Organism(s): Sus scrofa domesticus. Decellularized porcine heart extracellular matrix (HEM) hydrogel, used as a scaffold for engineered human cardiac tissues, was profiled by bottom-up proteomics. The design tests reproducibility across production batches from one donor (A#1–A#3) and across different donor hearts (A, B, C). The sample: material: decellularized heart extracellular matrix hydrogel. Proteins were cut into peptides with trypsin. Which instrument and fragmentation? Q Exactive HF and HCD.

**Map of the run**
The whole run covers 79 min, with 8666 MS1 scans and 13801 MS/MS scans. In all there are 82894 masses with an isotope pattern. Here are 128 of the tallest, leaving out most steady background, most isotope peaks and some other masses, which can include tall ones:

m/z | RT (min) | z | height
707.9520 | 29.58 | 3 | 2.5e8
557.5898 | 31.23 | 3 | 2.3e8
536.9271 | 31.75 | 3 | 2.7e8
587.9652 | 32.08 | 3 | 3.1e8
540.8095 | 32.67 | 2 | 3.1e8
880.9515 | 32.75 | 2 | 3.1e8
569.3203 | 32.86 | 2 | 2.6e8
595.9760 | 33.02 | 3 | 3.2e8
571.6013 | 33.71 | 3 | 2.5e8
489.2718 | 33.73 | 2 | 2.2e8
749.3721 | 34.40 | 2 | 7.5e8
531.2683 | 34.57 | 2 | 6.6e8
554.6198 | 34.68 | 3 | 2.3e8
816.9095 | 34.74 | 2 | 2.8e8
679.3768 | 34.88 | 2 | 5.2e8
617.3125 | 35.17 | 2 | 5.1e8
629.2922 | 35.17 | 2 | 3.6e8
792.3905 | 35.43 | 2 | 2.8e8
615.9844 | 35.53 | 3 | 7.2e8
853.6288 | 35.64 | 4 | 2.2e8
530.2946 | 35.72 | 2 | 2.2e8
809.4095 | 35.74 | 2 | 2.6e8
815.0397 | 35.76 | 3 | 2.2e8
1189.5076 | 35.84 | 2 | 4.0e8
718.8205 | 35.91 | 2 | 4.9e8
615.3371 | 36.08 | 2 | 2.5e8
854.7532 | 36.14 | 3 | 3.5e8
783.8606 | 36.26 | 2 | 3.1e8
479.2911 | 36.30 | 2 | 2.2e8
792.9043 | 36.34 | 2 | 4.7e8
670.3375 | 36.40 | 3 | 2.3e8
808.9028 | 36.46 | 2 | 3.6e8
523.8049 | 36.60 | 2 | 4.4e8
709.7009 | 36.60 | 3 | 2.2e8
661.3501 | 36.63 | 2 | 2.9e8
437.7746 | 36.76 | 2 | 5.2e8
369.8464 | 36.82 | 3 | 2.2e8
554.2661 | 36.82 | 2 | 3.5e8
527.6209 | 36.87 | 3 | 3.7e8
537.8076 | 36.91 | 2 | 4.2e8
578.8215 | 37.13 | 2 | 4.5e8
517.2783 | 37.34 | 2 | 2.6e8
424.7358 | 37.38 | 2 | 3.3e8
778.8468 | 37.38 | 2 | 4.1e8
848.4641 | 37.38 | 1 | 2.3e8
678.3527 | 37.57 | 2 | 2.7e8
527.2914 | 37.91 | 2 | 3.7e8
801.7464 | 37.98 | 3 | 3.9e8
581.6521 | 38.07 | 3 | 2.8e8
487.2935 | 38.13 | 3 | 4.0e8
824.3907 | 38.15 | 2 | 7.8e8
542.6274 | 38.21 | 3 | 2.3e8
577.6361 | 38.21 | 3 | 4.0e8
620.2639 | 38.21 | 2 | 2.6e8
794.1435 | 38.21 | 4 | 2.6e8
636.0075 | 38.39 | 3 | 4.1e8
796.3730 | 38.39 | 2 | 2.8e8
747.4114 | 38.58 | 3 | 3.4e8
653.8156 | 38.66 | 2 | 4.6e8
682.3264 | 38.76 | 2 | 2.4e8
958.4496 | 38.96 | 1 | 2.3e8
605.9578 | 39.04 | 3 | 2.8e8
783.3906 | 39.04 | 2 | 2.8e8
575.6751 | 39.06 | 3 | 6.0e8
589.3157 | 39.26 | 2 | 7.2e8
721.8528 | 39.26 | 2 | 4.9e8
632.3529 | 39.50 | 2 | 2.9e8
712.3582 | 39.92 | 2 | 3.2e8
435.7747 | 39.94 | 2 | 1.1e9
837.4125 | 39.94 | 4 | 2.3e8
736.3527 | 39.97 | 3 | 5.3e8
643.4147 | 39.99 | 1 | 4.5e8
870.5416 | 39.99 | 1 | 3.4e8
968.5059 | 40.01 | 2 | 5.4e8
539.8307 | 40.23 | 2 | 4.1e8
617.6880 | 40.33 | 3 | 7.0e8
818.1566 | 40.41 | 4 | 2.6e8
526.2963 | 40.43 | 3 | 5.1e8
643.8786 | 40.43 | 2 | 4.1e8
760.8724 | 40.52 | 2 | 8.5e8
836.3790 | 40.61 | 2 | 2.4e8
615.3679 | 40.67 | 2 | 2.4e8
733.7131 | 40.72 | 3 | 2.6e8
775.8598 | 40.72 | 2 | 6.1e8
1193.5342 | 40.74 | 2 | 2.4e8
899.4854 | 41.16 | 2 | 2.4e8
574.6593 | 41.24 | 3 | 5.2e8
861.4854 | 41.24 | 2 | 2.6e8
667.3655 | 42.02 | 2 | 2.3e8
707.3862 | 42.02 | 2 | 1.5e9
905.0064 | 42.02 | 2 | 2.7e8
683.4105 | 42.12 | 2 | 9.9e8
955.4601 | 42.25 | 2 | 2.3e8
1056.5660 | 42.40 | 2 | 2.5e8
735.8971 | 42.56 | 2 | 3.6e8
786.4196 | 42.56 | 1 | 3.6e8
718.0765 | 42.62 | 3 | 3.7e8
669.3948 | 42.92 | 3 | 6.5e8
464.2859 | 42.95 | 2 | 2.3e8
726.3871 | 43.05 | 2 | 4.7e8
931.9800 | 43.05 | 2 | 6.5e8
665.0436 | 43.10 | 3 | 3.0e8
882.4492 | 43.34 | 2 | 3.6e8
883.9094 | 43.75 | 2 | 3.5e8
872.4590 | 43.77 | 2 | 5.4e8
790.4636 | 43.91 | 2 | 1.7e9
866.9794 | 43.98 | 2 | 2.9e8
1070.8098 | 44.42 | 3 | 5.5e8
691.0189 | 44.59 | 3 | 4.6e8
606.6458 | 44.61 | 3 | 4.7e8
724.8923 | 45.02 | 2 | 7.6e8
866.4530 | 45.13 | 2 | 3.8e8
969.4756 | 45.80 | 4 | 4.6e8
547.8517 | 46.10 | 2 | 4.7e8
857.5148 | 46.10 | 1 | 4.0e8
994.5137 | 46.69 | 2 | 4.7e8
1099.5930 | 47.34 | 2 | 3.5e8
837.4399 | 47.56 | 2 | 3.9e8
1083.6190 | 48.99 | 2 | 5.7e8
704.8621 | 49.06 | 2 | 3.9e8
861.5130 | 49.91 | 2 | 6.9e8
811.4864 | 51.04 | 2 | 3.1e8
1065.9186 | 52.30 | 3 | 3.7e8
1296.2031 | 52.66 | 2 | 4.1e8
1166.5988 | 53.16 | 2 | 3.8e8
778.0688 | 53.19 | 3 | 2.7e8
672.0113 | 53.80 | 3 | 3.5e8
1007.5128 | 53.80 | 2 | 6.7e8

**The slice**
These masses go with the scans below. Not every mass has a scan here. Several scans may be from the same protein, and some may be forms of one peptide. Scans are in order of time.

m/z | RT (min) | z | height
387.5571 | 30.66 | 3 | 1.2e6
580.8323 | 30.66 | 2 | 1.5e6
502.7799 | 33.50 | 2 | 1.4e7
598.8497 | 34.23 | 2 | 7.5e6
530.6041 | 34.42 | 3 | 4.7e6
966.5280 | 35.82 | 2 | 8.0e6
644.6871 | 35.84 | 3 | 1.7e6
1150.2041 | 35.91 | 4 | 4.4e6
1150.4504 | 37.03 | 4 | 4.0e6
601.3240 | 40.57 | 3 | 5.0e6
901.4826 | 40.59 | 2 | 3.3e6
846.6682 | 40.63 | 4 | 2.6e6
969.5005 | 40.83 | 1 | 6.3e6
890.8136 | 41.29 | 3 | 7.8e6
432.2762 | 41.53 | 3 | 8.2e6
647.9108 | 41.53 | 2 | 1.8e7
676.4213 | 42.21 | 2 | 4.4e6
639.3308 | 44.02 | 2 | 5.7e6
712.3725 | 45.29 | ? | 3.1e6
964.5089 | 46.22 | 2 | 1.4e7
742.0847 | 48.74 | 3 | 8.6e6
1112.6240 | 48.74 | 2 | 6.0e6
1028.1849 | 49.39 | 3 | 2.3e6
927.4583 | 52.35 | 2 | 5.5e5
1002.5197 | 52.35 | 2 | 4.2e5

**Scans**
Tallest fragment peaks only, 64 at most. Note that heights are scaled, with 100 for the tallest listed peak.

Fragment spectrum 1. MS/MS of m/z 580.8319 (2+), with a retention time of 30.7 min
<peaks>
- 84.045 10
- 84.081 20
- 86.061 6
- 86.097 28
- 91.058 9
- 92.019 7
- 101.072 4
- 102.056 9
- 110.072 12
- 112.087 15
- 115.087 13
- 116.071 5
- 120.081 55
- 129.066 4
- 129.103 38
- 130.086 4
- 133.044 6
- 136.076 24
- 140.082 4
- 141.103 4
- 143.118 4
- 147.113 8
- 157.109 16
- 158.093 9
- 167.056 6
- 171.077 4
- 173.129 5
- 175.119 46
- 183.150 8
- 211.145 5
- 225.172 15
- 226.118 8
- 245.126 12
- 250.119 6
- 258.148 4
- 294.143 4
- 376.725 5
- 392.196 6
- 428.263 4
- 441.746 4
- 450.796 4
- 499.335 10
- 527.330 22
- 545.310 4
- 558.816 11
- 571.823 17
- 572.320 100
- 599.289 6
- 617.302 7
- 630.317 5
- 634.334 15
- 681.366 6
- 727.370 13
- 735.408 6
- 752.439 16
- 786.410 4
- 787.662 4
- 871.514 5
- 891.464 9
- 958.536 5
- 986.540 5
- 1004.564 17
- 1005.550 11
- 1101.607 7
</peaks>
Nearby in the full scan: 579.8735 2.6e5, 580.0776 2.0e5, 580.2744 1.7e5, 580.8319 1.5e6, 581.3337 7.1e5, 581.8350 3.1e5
Leading candidate: RLGTVPQFSR
Conf.: near certain
Alternative assignments: nothing close
Protein: Basement membrane-specific heparan sulfate proteoglycan core protein (A0A481BCW8)
Fragment assignments:
y1+: 175.119
y5+: 634.334
y8+: 891.464
y9+: 1004.564
b4+: 428.263
b5+: 527.330
b7+: 752.439
b7++: 376.725
b9+: 986.540
y1-H2O+: 157.109
y1-NH3+: 158.093
y2-NH3+: 245.126
y3-NH3+: 392.196
y5-NH3+: 617.302
b7-NH3+: 735.408
b8-NH3++: 441.746
a5+: 499.335
precursor-H2O++: 571.823
precursor-NH3++: 572.320
int PQ: 226.118
int GTV: 258.148
imm. Q-NH3: 84.045
imm. L/I: 86.097
imm. Q: 101.072
imm. R-NH3: 112.087
imm. F: 120.081

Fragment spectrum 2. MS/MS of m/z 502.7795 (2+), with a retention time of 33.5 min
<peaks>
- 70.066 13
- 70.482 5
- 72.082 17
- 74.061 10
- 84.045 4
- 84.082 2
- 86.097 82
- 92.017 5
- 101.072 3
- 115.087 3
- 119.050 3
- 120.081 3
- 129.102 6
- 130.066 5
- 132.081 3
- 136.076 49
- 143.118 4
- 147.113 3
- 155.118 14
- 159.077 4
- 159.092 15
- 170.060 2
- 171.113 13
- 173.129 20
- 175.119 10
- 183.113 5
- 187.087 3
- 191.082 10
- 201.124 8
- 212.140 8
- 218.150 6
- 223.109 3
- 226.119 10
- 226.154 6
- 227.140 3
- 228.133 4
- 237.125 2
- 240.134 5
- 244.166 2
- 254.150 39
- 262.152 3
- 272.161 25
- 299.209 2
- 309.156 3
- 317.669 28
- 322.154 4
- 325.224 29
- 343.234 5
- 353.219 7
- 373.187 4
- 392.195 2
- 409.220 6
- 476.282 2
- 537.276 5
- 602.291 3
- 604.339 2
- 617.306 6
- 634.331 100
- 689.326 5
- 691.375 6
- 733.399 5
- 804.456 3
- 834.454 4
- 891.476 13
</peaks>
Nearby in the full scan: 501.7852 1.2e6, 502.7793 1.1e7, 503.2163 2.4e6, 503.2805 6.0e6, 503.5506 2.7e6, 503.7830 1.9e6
Against scan 1, this peptide measures about 156.10 Da lighter. The peaks in common include scan 1's y1+, y5+ and y8+. Moved by the same mass: that scan's b4+ to 272.161 (b3+ here).
Leading candidate: LGTVPQFSR
Conf.: near certain
Alternative assignments: nothing close
Protein: Basement membrane-specific heparan sulfate proteoglycan core protein (A0A481BCW8)
Fragment assignments:
y1+: 175.119
y2+: 262.152
y3+: 409.220
y4+: 537.276
y5+: 634.331
y5++: 317.669
y6+: 733.399
y7+: 834.454
y8+: 891.476
b2+: 171.113
b3+: 272.161
y3-NH3+: 392.195
y5-NH3+: 617.306
y5-NH3++: 309.156
b3-H2O+: 254.150
b4-H2O+: 353.219
a2+: 143.118
a3+: 244.166
int GT: 159.077
int TV-CO: 173.129
int TV-H2O: 183.113
int TV: 201.124
int PQ: 226.119
int PQF: 373.187
imm. P: 70.066
imm. V: 72.082
imm. T: 74.061
imm. Q-NH3: 84.045
imm. L/I: 86.097
imm. Q: 101.072
imm. F: 120.081

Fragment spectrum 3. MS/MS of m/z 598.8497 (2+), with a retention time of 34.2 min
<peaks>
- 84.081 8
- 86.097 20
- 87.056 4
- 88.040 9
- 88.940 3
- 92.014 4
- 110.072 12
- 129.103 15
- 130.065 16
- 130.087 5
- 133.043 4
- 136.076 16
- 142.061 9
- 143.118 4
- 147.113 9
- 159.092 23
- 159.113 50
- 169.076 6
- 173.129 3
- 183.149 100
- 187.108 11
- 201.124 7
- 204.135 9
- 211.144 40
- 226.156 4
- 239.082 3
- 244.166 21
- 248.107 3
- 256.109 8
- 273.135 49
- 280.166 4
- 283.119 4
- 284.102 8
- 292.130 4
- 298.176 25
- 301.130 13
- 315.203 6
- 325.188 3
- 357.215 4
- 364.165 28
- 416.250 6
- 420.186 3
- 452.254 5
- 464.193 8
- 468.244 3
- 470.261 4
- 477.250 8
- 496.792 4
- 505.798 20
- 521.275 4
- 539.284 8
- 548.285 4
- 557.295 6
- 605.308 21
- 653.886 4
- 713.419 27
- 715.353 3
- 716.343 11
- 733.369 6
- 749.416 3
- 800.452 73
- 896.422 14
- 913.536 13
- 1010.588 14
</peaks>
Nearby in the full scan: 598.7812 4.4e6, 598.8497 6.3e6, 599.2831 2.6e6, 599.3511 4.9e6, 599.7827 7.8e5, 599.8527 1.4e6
Leading candidate: SVPISPSLTAPK
Conf.: near certain
Alternative assignments: nothing close
Protein: Nascent polypeptide associated complex subunit alpha (A0A8D2C507)
Fragment assignments:
y1+: 147.113
y2+: 244.166
y3+: 315.203
y4+: 416.250
y7+: 713.419
y7++: 357.215
y8+: 800.452
y9+: 913.536
y10+: 1010.588
y10++: 505.798
b2+: 187.108
y1-H2O+: 129.103
y1-NH3+: 130.087
y2-H2O+: 226.156
y3-NH3+: 298.176
y10-H2O++: 496.792
a2+: 159.113
int PSLTA: 470.261
imm. K-NH3: 84.081
imm. L/I: 86.097
Looks chimeric with: NWYQGAIC(cam)GK, charge 2, m/z 598.78; its peaks: y2+ 204.135, b2+ 301.130, y3+ 364.165, b3+ 464.193, y4+ 477.250, y5+ 548.285, y6+ 605.308, y7+ 733.369

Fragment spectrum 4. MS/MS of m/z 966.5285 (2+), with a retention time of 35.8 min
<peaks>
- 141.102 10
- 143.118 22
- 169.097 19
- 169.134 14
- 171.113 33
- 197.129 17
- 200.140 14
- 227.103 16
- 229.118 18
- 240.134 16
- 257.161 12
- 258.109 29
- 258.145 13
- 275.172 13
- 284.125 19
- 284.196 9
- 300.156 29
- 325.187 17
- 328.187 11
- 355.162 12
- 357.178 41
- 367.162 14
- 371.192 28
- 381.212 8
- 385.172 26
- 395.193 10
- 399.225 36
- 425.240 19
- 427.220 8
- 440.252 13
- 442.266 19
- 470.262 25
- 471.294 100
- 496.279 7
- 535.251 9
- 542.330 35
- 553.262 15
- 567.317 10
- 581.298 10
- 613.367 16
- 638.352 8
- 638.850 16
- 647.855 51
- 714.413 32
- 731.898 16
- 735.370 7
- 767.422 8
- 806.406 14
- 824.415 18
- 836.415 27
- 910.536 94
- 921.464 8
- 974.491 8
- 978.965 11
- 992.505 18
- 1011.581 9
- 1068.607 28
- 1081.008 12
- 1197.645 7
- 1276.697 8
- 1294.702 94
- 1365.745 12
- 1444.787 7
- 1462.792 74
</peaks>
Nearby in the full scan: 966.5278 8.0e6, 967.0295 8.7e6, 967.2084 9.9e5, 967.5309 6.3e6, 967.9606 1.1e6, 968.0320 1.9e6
Leading candidate: AVLDAPAPEGTPVTAAPVQK
Conf.: near certain
Alternative assignments: nothing close
Protein: Nascent polypeptide associated complex subunit alpha (A0A8D2C507)
Fragment assignments:
y2+: 275.172
y4+: 471.294
y5+: 542.330
y6+: 613.367
y7+: 714.413
y9+: 910.536
y10+: 1011.581
y11+: 1068.607
y12+: 1197.645
y13+: 1294.702
y13++: 647.855
y14+: 1365.745
y15+: 1462.792
y15++: 731.898
y16++: 767.422
b2+: 171.113
b3+: 284.196
b4+: 399.225
b5+: 470.262
b6+: 567.317
b7+: 638.352
b10+: 921.464
y2-H2O+: 257.161
y2-NH3+: 258.145
y13-H2O+: 1276.697
y13-H2O++: 638.850
y15-H2O+: 1444.787
b4-H2O+: 381.212
a2+: 143.118
a5+: 442.266
int AP-CO: 141.102
int AP: 169.097
int PV-CO: 169.134
int PV: 197.129
int PE: 227.103
int LD: 229.118
int APA: 240.134
int DAP: 284.125
int LDA: 300.156
int PVQ: 325.187
int VLD: 328.187
int DAPA: 355.162
int PEGT: 385.172
int PAPE: 395.193
int PVTAA: 440.252
int PAPEGT: 553.262

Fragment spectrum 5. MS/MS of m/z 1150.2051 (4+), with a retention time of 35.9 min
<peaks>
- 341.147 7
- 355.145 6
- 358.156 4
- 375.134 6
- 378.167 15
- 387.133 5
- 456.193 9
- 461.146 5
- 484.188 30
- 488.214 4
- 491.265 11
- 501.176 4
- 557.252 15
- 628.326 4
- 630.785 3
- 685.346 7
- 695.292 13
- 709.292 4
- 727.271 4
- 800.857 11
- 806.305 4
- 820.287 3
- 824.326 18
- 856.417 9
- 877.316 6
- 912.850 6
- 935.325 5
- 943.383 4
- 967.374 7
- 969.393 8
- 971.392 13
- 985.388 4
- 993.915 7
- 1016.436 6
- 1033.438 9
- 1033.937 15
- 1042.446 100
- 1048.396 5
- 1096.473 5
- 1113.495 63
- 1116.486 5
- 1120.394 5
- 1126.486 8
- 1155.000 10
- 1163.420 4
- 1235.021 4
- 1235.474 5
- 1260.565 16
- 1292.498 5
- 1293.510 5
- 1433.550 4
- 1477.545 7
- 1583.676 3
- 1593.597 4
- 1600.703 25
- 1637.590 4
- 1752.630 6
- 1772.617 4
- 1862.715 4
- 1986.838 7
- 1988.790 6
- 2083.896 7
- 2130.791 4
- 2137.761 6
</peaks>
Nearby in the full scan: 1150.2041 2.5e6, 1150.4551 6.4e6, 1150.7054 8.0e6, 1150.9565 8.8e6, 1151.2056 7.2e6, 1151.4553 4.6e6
Leading candidate: DYVC(cam)DGQEDC(cam)RDGSDELDC(cam)GPAPPC(cam)EPNEFPC(cam)GNGHC(cam)ALK
Conf.: very likely
Alternative assignments: nothing close
Protein: Basement membrane-specific heparan sulfate proteoglycan core protein (A0A481BCW8)
Fragment assignments:
y4+: 491.265
y5+: 628.326
y6+: 685.346
y8+: 856.417
y9+: 1016.436
y10+: 1113.495
y10++: 557.252
y11+: 1260.565
y11++: 630.785
y14+: 1600.703
y14++: 800.857
y17+: 1986.838
y17++: 993.915
y18+: 2083.896
y18++: 1042.446
y20++: 1126.486
y21++: 1155.000
y22++: 1235.021
b3+: 378.167
b15+: 1772.617
y10-NH3+: 1096.473
y14-NH3+: 1583.676
y18-H2O++: 1033.438
y18-NH3++: 1033.937
b7-H2O+: 820.287
int EPN: 341.147
int PPC(cam): 355.145
int VC(cam)D: 375.134
int PC(cam)E: 387.133
int C(cam)DGQ: 461.146
int PPC(cam)E: 484.188
int PNEF: 488.214
int C(cam)EPN: 501.176
int PC(cam)EPNE: 727.271

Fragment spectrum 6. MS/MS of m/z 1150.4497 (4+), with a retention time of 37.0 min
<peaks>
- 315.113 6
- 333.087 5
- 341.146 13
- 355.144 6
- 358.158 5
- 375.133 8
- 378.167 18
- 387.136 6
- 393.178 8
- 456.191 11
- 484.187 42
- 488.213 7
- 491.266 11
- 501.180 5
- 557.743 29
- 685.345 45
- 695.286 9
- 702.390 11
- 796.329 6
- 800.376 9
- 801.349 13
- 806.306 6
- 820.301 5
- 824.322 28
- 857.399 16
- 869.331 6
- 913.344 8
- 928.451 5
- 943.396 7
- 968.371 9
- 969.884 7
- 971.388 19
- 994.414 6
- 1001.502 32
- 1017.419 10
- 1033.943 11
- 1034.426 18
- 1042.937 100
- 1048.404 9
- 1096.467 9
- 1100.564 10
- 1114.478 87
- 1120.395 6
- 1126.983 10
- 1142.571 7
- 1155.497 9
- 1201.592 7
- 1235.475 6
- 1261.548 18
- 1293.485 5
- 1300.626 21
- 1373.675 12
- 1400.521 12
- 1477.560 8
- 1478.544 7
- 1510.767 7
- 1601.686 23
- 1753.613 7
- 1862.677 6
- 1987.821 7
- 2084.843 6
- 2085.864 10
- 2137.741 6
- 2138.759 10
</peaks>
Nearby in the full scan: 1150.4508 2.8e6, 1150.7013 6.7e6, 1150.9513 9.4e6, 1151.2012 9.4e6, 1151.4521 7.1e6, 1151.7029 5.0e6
Relative to scan 5, this peptide measures about 0.98 Da heavier. Recurring here: scan 5's b3+, y4+ and y6+. Moved by the same mass, divided by the ion's charge: scan 5's y8+ to 857.399, y9+ to 1017.419, y10+ to 1114.478, y10++ to 557.743, y11+ to 1261.548.
Leading candidate: DYVC(cam)DGQEDC(cam)RDGSDELDC(cam)GPAPPC(cam)EPNEFPC(cam)GN(deam)GHC(cam)ALK
Conf.: very likely
Alternative assignments: nothing close
Protein: Basement membrane-specific heparan sulfate proteoglycan core protein (A0A481BCW8)
Fragment assignments:
y4+: 491.266
y6+: 685.345
y7+: 800.376
y8+: 857.399
y9+: 1017.419
y10+: 1114.478
y10++: 557.743
y11+: 1261.548
y14+: 1601.686
y14++: 801.349
y17+: 1987.821
y17++: 994.414
y18+: 2084.843
y18++: 1042.937
y20++: 1126.983
y21++: 1155.497
b3+: 378.167
y18-H2O++: 1033.943
y18-NH3++: 1034.426
b7-H2O+: 820.301
b32-H2O++: 1862.677
int C(cam)GP: 315.113
int C(cam)DG: 333.087
int EPN: 341.146
int PPC(cam): 355.144
int VC(cam)D: 375.133
int PC(cam)E: 387.136
int PPC(cam)E: 484.187
int PNEF: 488.213
int C(cam)EPN: 501.180
int PPC(cam)EPN: 695.286
y18+ iso1: 2085.864

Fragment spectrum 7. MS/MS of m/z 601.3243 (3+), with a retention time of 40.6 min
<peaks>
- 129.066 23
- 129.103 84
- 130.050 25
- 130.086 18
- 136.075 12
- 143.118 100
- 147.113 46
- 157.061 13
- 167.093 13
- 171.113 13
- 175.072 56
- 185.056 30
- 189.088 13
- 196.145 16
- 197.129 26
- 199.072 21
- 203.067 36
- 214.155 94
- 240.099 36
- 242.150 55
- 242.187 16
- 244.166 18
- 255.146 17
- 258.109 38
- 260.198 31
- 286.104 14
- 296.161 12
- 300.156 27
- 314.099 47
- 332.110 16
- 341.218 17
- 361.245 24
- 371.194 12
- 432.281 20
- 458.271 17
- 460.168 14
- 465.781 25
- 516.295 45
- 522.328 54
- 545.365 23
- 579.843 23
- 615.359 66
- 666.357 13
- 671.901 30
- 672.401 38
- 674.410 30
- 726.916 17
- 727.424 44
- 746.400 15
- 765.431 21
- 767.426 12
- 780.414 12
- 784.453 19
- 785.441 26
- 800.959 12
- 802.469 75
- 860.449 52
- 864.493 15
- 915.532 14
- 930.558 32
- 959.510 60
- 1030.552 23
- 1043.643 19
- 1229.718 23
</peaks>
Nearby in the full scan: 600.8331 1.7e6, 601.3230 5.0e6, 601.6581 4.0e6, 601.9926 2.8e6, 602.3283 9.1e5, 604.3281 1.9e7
Leading candidate: DSEQIADLKQELATLK
Conf.: near certain
Alternative assignments: nothing close
Protein: General vesicular transport factor p115 (A0A480JSR1)
Fragment assignments:
y1+: 147.113
y2+: 260.198
y3+: 361.245
y4+: 432.281
y5+: 545.365
y6+: 674.410
y7+: 802.469
y8+: 930.558
y8++: 465.781
y9+: 1043.643
y9++: 522.328
y10++: 579.843
y11+: 1229.718
y11++: 615.359
y12++: 671.901
b2+: 203.067
b3+: 332.110
b4+: 460.168
y1-H2O+: 129.103
y1-NH3+: 130.086
y2-H2O+: 242.187
y7-H2O+: 784.453
y7-NH3+: 785.441
y13-NH3++: 727.424
b2-H2O+: 185.056
b3-H2O+: 314.099
a2+: 175.072
int QI-CO: 214.155
int EQ-H2O: 240.099
int QI: 242.150
int EQ: 258.109
int IAD: 300.156
int EQI: 371.194
y12++ iso1: 672.401

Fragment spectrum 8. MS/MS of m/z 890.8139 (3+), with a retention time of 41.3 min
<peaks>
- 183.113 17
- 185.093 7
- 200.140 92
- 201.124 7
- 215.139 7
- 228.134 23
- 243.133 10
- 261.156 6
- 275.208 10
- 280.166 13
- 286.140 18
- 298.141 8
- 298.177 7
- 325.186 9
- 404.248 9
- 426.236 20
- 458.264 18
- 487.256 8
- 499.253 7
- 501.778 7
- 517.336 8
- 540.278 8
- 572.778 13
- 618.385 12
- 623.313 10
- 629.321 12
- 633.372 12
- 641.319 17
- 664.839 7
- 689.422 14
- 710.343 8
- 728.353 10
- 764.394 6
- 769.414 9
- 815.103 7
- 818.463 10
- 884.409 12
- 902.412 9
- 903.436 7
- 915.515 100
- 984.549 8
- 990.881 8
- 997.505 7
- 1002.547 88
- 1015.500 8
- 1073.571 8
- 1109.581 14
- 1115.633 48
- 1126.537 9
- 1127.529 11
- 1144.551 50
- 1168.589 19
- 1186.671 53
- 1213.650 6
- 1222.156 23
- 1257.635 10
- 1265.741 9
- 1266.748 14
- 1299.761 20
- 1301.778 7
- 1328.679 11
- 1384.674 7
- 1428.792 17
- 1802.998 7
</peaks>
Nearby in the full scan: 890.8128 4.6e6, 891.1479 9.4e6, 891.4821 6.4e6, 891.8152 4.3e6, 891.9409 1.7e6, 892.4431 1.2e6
Leading candidate: NLPSLQNTSSSLEIALSPEATLEKK
Conf.: near certain
Alternative assignments: nothing close
Protein: Nascent polypeptide associated complex subunit alpha (A0A8D2C507)
Fragment assignments:
y2+: 275.208
y3+: 404.248
y4+: 517.336
y5+: 618.385
y6+: 689.422
y7+: 818.463
y8+: 915.515
y8++: 458.264
y9+: 1002.547
y9++: 501.778
y10+: 1115.633
y11+: 1186.671
y12+: 1299.761
y13+: 1428.792
y17+: 1802.998
y20++: 1073.571
y23++: 1222.156
y23+++: 815.103
b2+: 228.134
b3+: 325.186
y9-H2O+: 984.549
y23-NH3++: 1213.650
a2+: 200.140
int SL-H2O: 183.113
int PS: 185.093
int SL: 201.124
int TL: 215.139
int LE: 243.133
int LPS-H2O: 280.166
int PEA: 298.141
int LPS: 298.177
int PSLQ: 426.236
int PSLQN: 540.278
int PEATLE: 641.319

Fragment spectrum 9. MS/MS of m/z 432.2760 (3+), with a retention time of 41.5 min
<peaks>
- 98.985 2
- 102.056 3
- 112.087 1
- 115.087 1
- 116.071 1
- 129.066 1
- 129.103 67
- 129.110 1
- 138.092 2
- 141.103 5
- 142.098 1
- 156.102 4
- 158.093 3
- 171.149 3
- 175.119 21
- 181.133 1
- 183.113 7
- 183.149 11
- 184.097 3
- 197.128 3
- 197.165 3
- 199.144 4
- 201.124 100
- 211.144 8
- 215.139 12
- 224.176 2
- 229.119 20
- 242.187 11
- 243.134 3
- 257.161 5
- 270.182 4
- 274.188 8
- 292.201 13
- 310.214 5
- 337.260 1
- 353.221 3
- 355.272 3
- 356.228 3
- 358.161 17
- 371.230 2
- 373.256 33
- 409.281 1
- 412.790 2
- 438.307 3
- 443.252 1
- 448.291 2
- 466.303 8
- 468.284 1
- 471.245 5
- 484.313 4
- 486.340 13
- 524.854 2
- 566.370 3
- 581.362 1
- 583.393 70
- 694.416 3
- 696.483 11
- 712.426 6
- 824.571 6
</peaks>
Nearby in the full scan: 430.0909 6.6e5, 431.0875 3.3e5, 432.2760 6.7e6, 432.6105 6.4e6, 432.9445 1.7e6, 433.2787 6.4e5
Leading candidate: DLEIKIPIVVR
Conf.: near certain
Alternative assignments: nothing close
Protein: Succinate--CoA ligase [ADP-forming] subunit beta, mitochondrial (SUCLA2, A0A480YBM2)
Fragment assignments:
y1+: 175.119
y2+: 274.188
y3+: 373.256
y4+: 486.340
y5+: 583.393
y5++: 292.201
y6+: 696.483
y7+: 824.571
y7++: 412.790
b2+: 229.119
b3+: 358.161
b4+: 471.245
b6+: 712.426
y1-NH3+: 158.093
y2-NH3+: 257.161
y3-NH3+: 356.228
y5-NH3+: 566.370
b6-H2O+: 694.416
a2+: 201.124
a4+: 443.252
int VV-CO: 171.149
int IP-CO: 183.149
int VV: 199.144
int IP: 211.144
int LE-CO: 215.139
int IK: 242.187
int LE: 243.134
int PIV: 310.214
int EIK-H2O: 353.221
int IKI: 355.272
int EIK: 371.230
int PIVV: 409.281
int LEIK: 484.313
imm. E: 102.056
imm. R-NH3: 112.087

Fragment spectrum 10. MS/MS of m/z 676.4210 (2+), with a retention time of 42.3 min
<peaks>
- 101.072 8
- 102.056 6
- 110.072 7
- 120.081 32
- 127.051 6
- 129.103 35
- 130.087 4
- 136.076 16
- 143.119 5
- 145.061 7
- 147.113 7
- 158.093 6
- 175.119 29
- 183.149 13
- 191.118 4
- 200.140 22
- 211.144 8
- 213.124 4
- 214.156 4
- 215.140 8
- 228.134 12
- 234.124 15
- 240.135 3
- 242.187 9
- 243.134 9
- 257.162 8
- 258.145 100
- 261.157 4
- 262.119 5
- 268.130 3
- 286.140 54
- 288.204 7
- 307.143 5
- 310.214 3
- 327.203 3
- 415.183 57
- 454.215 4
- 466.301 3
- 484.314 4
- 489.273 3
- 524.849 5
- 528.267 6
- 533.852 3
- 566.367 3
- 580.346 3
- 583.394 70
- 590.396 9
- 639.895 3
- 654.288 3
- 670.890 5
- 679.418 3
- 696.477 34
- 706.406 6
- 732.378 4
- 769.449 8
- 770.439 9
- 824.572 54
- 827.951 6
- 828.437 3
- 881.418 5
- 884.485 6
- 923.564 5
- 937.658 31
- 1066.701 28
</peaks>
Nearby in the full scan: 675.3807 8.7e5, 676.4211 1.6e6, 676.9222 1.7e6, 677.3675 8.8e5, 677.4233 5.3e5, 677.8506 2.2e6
Against scan 9, the neutral mass is about 57.02 Da heavier. The peaks in common include scan 9's y1+, y5+, y6+ and y7+. Shifted by that mass: that scan's b2+ to 286.140, b3+ to 415.183, b4+ to 528.267, b6+ to 769.449.
Leading candidate: (cam)-DLEIKIPIVVR
Conf.: likely
Alternative assignments: D(cam)LEIKIPIVVR (long shot)
Positional isomers that this scan does not fully resolve.
Protein: Succinate--CoA ligase [ADP-forming] subunit beta, mitochondrial (SUCLA2, A0A480YBM2)
Fragment assignments, assuming the first:
y1+: 175.119
y5+: 583.394
y6+: 696.477
y7+: 824.572
y8+: 937.658
y9+: 1066.701
y9++: 533.852
y10++: 590.396
b2+: 286.140
b3+: 415.183
b4+: 528.267
b6+: 769.449
y1-NH3+: 158.093
y2-NH3+: 257.162
y5-NH3+: 566.367
y9-H2O++: 524.849
b2-H2O+: 268.130
a1+: 145.061
a2+: 258.145
int IP-CO: 183.149
int IP: 211.144
int LE-CO: 215.140
int IK: 242.187
int LE: 243.134
int PIV: 310.214
int LEIK: 484.314
imm. E: 102.056

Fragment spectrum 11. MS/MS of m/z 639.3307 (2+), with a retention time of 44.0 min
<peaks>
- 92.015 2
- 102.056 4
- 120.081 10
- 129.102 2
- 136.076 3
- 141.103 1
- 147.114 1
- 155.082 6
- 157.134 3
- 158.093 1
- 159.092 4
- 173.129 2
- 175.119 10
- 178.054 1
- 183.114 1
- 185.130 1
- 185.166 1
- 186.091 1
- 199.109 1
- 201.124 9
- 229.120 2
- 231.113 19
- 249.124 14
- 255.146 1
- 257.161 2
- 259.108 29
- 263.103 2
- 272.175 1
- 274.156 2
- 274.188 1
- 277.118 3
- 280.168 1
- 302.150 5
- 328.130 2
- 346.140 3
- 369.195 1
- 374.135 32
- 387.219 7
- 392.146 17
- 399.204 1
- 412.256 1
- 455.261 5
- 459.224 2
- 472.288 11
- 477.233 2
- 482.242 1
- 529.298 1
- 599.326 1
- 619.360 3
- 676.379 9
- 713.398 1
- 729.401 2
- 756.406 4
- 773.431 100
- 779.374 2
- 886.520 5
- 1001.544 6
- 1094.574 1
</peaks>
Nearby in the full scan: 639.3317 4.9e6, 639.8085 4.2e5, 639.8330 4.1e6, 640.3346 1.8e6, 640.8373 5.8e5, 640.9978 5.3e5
Leading candidate: EFDIPGFPTVR
Conf.: near certain
Alternative assignments: nothing close
Protein: Sulfhydryl oxidase (A0A8D0YZU2)
Fragment assignments:
y1+: 175.119
y2+: 274.188
y4+: 472.288
y5+: 619.360
y6+: 676.379
y7+: 773.431
y7++: 387.219
y8+: 886.520
y9+: 1001.544
b2+: 277.118
b3+: 392.146
y1-NH3+: 158.093
y2-NH3+: 257.161
y4-NH3+: 455.261
y7-NH3+: 756.406
b2-H2O+: 259.108
b3-H2O+: 374.135
a1+: 102.056
a2+: 249.124
int PG: 155.082
int TV-CO: 173.129
int TV-H2O: 183.114
int PT: 199.109
int TV: 201.124
int DI: 229.120
int FD: 263.103
int PGF: 302.150
int PGFP: 399.204
imm. F: 120.081

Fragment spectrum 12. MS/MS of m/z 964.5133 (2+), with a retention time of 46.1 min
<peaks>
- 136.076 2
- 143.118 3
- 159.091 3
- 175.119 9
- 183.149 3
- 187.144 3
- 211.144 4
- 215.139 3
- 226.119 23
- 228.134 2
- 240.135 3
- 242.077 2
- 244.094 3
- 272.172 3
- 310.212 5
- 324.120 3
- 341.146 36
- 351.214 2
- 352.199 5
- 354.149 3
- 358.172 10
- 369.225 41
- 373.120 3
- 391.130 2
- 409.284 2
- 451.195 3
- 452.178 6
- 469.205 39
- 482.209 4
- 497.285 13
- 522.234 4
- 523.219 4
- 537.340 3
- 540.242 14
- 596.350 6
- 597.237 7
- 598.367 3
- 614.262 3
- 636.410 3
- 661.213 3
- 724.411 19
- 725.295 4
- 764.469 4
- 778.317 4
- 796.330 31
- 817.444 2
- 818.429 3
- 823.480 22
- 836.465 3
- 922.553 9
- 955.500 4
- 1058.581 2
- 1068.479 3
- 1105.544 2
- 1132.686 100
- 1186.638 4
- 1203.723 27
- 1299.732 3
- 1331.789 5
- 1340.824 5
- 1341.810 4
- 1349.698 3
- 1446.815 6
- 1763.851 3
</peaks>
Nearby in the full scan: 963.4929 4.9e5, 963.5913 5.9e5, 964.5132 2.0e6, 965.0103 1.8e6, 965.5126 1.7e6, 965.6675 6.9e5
Leading candidate: no reliable match

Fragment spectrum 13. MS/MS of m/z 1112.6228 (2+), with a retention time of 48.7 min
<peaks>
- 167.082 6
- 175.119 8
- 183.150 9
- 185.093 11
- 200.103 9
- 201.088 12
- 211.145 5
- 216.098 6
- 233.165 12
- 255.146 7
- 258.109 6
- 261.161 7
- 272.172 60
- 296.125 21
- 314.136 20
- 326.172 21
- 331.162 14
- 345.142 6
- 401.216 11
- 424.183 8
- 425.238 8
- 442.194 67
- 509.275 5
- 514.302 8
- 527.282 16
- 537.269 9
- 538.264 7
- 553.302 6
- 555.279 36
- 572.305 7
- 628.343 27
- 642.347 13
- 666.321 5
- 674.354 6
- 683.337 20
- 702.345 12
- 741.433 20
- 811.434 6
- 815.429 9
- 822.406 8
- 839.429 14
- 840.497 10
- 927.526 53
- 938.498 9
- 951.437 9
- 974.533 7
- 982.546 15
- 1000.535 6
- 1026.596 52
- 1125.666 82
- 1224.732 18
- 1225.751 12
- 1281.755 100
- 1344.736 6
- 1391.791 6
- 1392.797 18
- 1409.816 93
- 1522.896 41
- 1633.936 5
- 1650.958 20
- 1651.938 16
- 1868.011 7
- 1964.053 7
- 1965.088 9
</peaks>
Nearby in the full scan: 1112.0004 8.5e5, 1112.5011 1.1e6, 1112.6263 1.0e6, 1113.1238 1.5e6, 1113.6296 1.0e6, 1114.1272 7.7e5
Leading candidate: FLPSEQIQGVVVSVINLEPR
Conf.: near certain
Alternative assignments: nothing close
Protein: Cartilage intermediate layer protein 1 (CILP, O19112)
Fragment assignments:
y1+: 175.119
y2+: 272.172
y3+: 401.216
y4+: 514.302
y5+: 628.343
y6+: 741.433
y7+: 840.497
y8+: 927.526
y9+: 1026.596
y10+: 1125.666
y11+: 1224.732
y12+: 1281.755
y13+: 1409.816
y14+: 1522.896
y15+: 1650.958
y18++: 982.546
b2+: 261.161
b6+: 702.345
b7+: 815.429
y2-NH3+: 255.146
y13-NH3+: 1392.797
y15-NH3+: 1633.936
a2+: 233.165
a6+: 674.354
int PS-H2O: 167.082
int LP-CO: 183.150
int PS: 185.093
int LP: 211.145
int EQ: 258.109
int PSE-H2O: 296.125
int PSE: 314.136
int SEQ: 345.142
int PSEQ: 442.194
int PSEQI: 555.279
int PSEQIQ: 683.337

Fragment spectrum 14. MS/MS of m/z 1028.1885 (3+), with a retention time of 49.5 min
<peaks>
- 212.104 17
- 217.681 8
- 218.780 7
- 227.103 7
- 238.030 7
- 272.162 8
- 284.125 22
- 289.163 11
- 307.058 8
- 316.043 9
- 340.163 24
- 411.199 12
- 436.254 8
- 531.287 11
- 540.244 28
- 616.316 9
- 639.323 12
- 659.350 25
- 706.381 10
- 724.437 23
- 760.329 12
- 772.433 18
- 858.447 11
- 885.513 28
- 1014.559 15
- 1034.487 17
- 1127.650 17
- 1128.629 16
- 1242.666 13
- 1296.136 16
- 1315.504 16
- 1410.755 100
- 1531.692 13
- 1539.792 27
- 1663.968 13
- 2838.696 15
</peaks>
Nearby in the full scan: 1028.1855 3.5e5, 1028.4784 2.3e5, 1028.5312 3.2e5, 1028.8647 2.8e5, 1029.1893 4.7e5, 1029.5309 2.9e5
Leading candidate: VMSEMLTELVPNQAEPADLELLQELNR
Conf.: very likely
Alternative assignments: nothing close
Protein: Target of myb1 membrane trafficking protein (TOM1, A0A8D1FVC2)
Fragment assignments:
y2+: 289.163
y4+: 531.287
y5+: 659.350
y6+: 772.433
y7+: 885.513
y8+: 1014.559
y9+: 1127.650
y10+: 1242.666
y12+: 1410.755
y13+: 1539.792
b9+: 1034.487
int PN: 212.104
int EP: 227.103
int PAD: 284.125
int PNQ: 340.163
int PNQA: 411.199
int PNQAE: 540.244

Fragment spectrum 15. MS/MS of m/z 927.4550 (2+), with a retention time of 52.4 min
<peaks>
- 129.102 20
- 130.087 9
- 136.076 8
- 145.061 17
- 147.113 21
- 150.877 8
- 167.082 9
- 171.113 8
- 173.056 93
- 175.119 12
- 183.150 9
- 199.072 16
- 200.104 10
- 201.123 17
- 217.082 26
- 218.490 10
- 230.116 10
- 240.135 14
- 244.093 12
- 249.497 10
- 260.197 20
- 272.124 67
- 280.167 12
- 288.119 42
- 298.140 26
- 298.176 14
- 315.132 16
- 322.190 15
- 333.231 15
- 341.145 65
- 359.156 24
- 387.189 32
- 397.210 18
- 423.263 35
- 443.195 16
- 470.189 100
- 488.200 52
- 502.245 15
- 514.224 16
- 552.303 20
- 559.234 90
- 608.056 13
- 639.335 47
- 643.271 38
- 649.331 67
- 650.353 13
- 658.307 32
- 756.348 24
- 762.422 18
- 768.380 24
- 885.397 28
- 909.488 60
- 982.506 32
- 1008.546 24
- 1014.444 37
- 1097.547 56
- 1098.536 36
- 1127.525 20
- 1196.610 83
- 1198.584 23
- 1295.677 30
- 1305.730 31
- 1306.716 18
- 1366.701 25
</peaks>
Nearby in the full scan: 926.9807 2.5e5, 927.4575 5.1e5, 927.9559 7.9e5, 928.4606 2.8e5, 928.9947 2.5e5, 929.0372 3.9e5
Leading candidate: (carb)-EVSEAVVDTLESEYLK
Conf.: very likely
Alternative assignments: nothing close
Protein: Basement membrane-specific heparan sulfate proteoglycan core protein (A0A481BCW8)
Fragment assignments:
y1+: 147.113
y2+: 260.197
y3+: 423.263
y4+: 552.303
y5+: 639.335
y6+: 768.380
y8+: 982.506
y9+: 1097.547
y10+: 1196.610
y11+: 1295.677
y12+: 1366.701
b1+: 173.056
b2+: 272.124
b3+: 359.156
b4+: 488.200
b5+: 559.234
b6+: 658.307
y1-H2O+: 129.102
y1-NH3+: 130.087
b3-H2O+: 341.145
b4-H2O+: 470.189
a1+: 145.061
int AV: 171.113
int SE-H2O: 199.072
int SE: 217.082
int SEA: 288.119
int VSEA: 387.189
imm. Y: 136.076

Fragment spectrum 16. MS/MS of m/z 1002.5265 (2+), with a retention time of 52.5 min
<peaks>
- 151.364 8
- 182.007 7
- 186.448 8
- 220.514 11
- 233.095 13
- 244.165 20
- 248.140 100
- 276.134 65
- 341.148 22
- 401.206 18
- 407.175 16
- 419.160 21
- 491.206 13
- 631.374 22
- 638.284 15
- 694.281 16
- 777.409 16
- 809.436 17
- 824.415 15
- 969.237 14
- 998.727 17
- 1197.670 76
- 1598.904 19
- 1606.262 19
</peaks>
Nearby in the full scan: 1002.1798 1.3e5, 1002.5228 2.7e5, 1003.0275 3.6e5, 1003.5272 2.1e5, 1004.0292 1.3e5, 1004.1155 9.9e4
Leading candidate: (cam)-AFMTADLPNELIELLEK
Conf.: toss-up
Alternative assignments: nothing close
Protein: Clathrin heavy chain (A0A4X1SSY6), if the peptide is right
Fragment assignments:
y5+: 631.374
y10+: 1197.670
b2+: 276.134
b3+: 407.175
b6+: 694.281
a2+: 248.140
int MT: 233.095
int PNE: 341.148
int TADL: 401.206
int MTAD: 419.160

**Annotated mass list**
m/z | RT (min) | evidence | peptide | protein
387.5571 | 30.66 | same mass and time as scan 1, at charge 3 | RLGTVPQFSR | Basement membrane-specific heparan sulfate proteoglycan core protein (A0A481BCW8)
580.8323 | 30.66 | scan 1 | RLGTVPQFSR | Basement membrane-specific heparan sulfate proteoglycan core protein (A0A481BCW8)
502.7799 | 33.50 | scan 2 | LGTVPQFSR | Basement membrane-specific heparan sulfate proteoglycan core protein (A0A481BCW8)
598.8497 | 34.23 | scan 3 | SVPISPSLTAPK | Nascent polypeptide associated complex subunit alpha (A0A8D2C507)
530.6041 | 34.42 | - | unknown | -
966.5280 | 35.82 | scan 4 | AVLDAPAPEGTPVTAAPVQK | Nascent polypeptide associated complex subunit alpha (A0A8D2C507)
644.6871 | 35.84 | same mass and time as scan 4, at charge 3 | AVLDAPAPEGTPVTAAPVQK | Nascent polypeptide associated complex subunit alpha (A0A8D2C507)
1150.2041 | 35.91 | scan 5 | DYVC(cam)DGQEDC(cam)RDGSDELDC(cam)GPAPPC(cam)EPNEFPC(cam)GNGHC(cam)ALK | Basement membrane-specific heparan sulfate proteoglycan core protein (A0A481BCW8)
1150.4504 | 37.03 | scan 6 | DYVC(cam)DGQEDC(cam)RDGSDELDC(cam)GPAPPC(cam)EPNEFPC(cam)GN(deam)GHC(cam)ALK | Basement membrane-specific heparan sulfate proteoglycan core protein (A0A481BCW8)
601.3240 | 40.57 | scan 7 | DSEQIADLKQELATLK | General vesicular transport factor p115 (A0A480JSR1)
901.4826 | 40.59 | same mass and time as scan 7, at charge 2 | DSEQIADLKQELATLK | General vesicular transport factor p115 (A0A480JSR1)
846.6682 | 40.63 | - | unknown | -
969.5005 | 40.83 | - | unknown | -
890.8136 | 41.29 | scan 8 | NLPSLQNTSSSLEIALSPEATLEKK | Nascent polypeptide associated complex subunit alpha (A0A8D2C507)
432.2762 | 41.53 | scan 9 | DLEIKIPIVVR | SUCLA2
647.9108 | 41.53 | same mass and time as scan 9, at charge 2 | DLEIKIPIVVR | SUCLA2
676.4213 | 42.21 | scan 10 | (cam)-DLEIKIPIVVR (site uncertain) | SUCLA2
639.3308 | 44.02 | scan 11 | EFDIPGFPTVR | Sulfhydryl oxidase (A0A8D0YZU2)
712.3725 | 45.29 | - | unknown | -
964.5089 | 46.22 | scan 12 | unknown | -
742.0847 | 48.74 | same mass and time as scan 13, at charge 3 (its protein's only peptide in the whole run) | FLPSEQIQGVVVSVINLEPR | CILP (rests on one peptide)
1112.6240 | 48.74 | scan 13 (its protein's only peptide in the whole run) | FLPSEQIQGVVVSVINLEPR | CILP (rests on one peptide)
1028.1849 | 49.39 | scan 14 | VMSEMLTELVPNQAEPADLELLQELNR | TOM1
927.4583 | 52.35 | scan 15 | (carb)-EVSEAVVDTLESEYLK | Basement membrane-specific heparan sulfate proteoglycan core protein (A0A481BCW8)
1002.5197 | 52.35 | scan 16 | (cam)-AFMTADLPNELIELLEK (only a guess) | Clathrin heavy chain (A0A4X1SSY6), if the peptide is right

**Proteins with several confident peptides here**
- Scans 1, 2, 5, 6 and 15: 4 peptides of Basement membrane-specific heparan sulfate proteoglycan core protein (A0A481BCW8). These scans cover residues 110-125, 188-197 and 304-343 of its 4403 residues.
- Scans 3, 4 and 8: 3 peptides of Nascent polypeptide associated complex subunit alpha (A0A8D2C507). These scans cover residues 521-557 and 1546-1565 of its 1953 residues.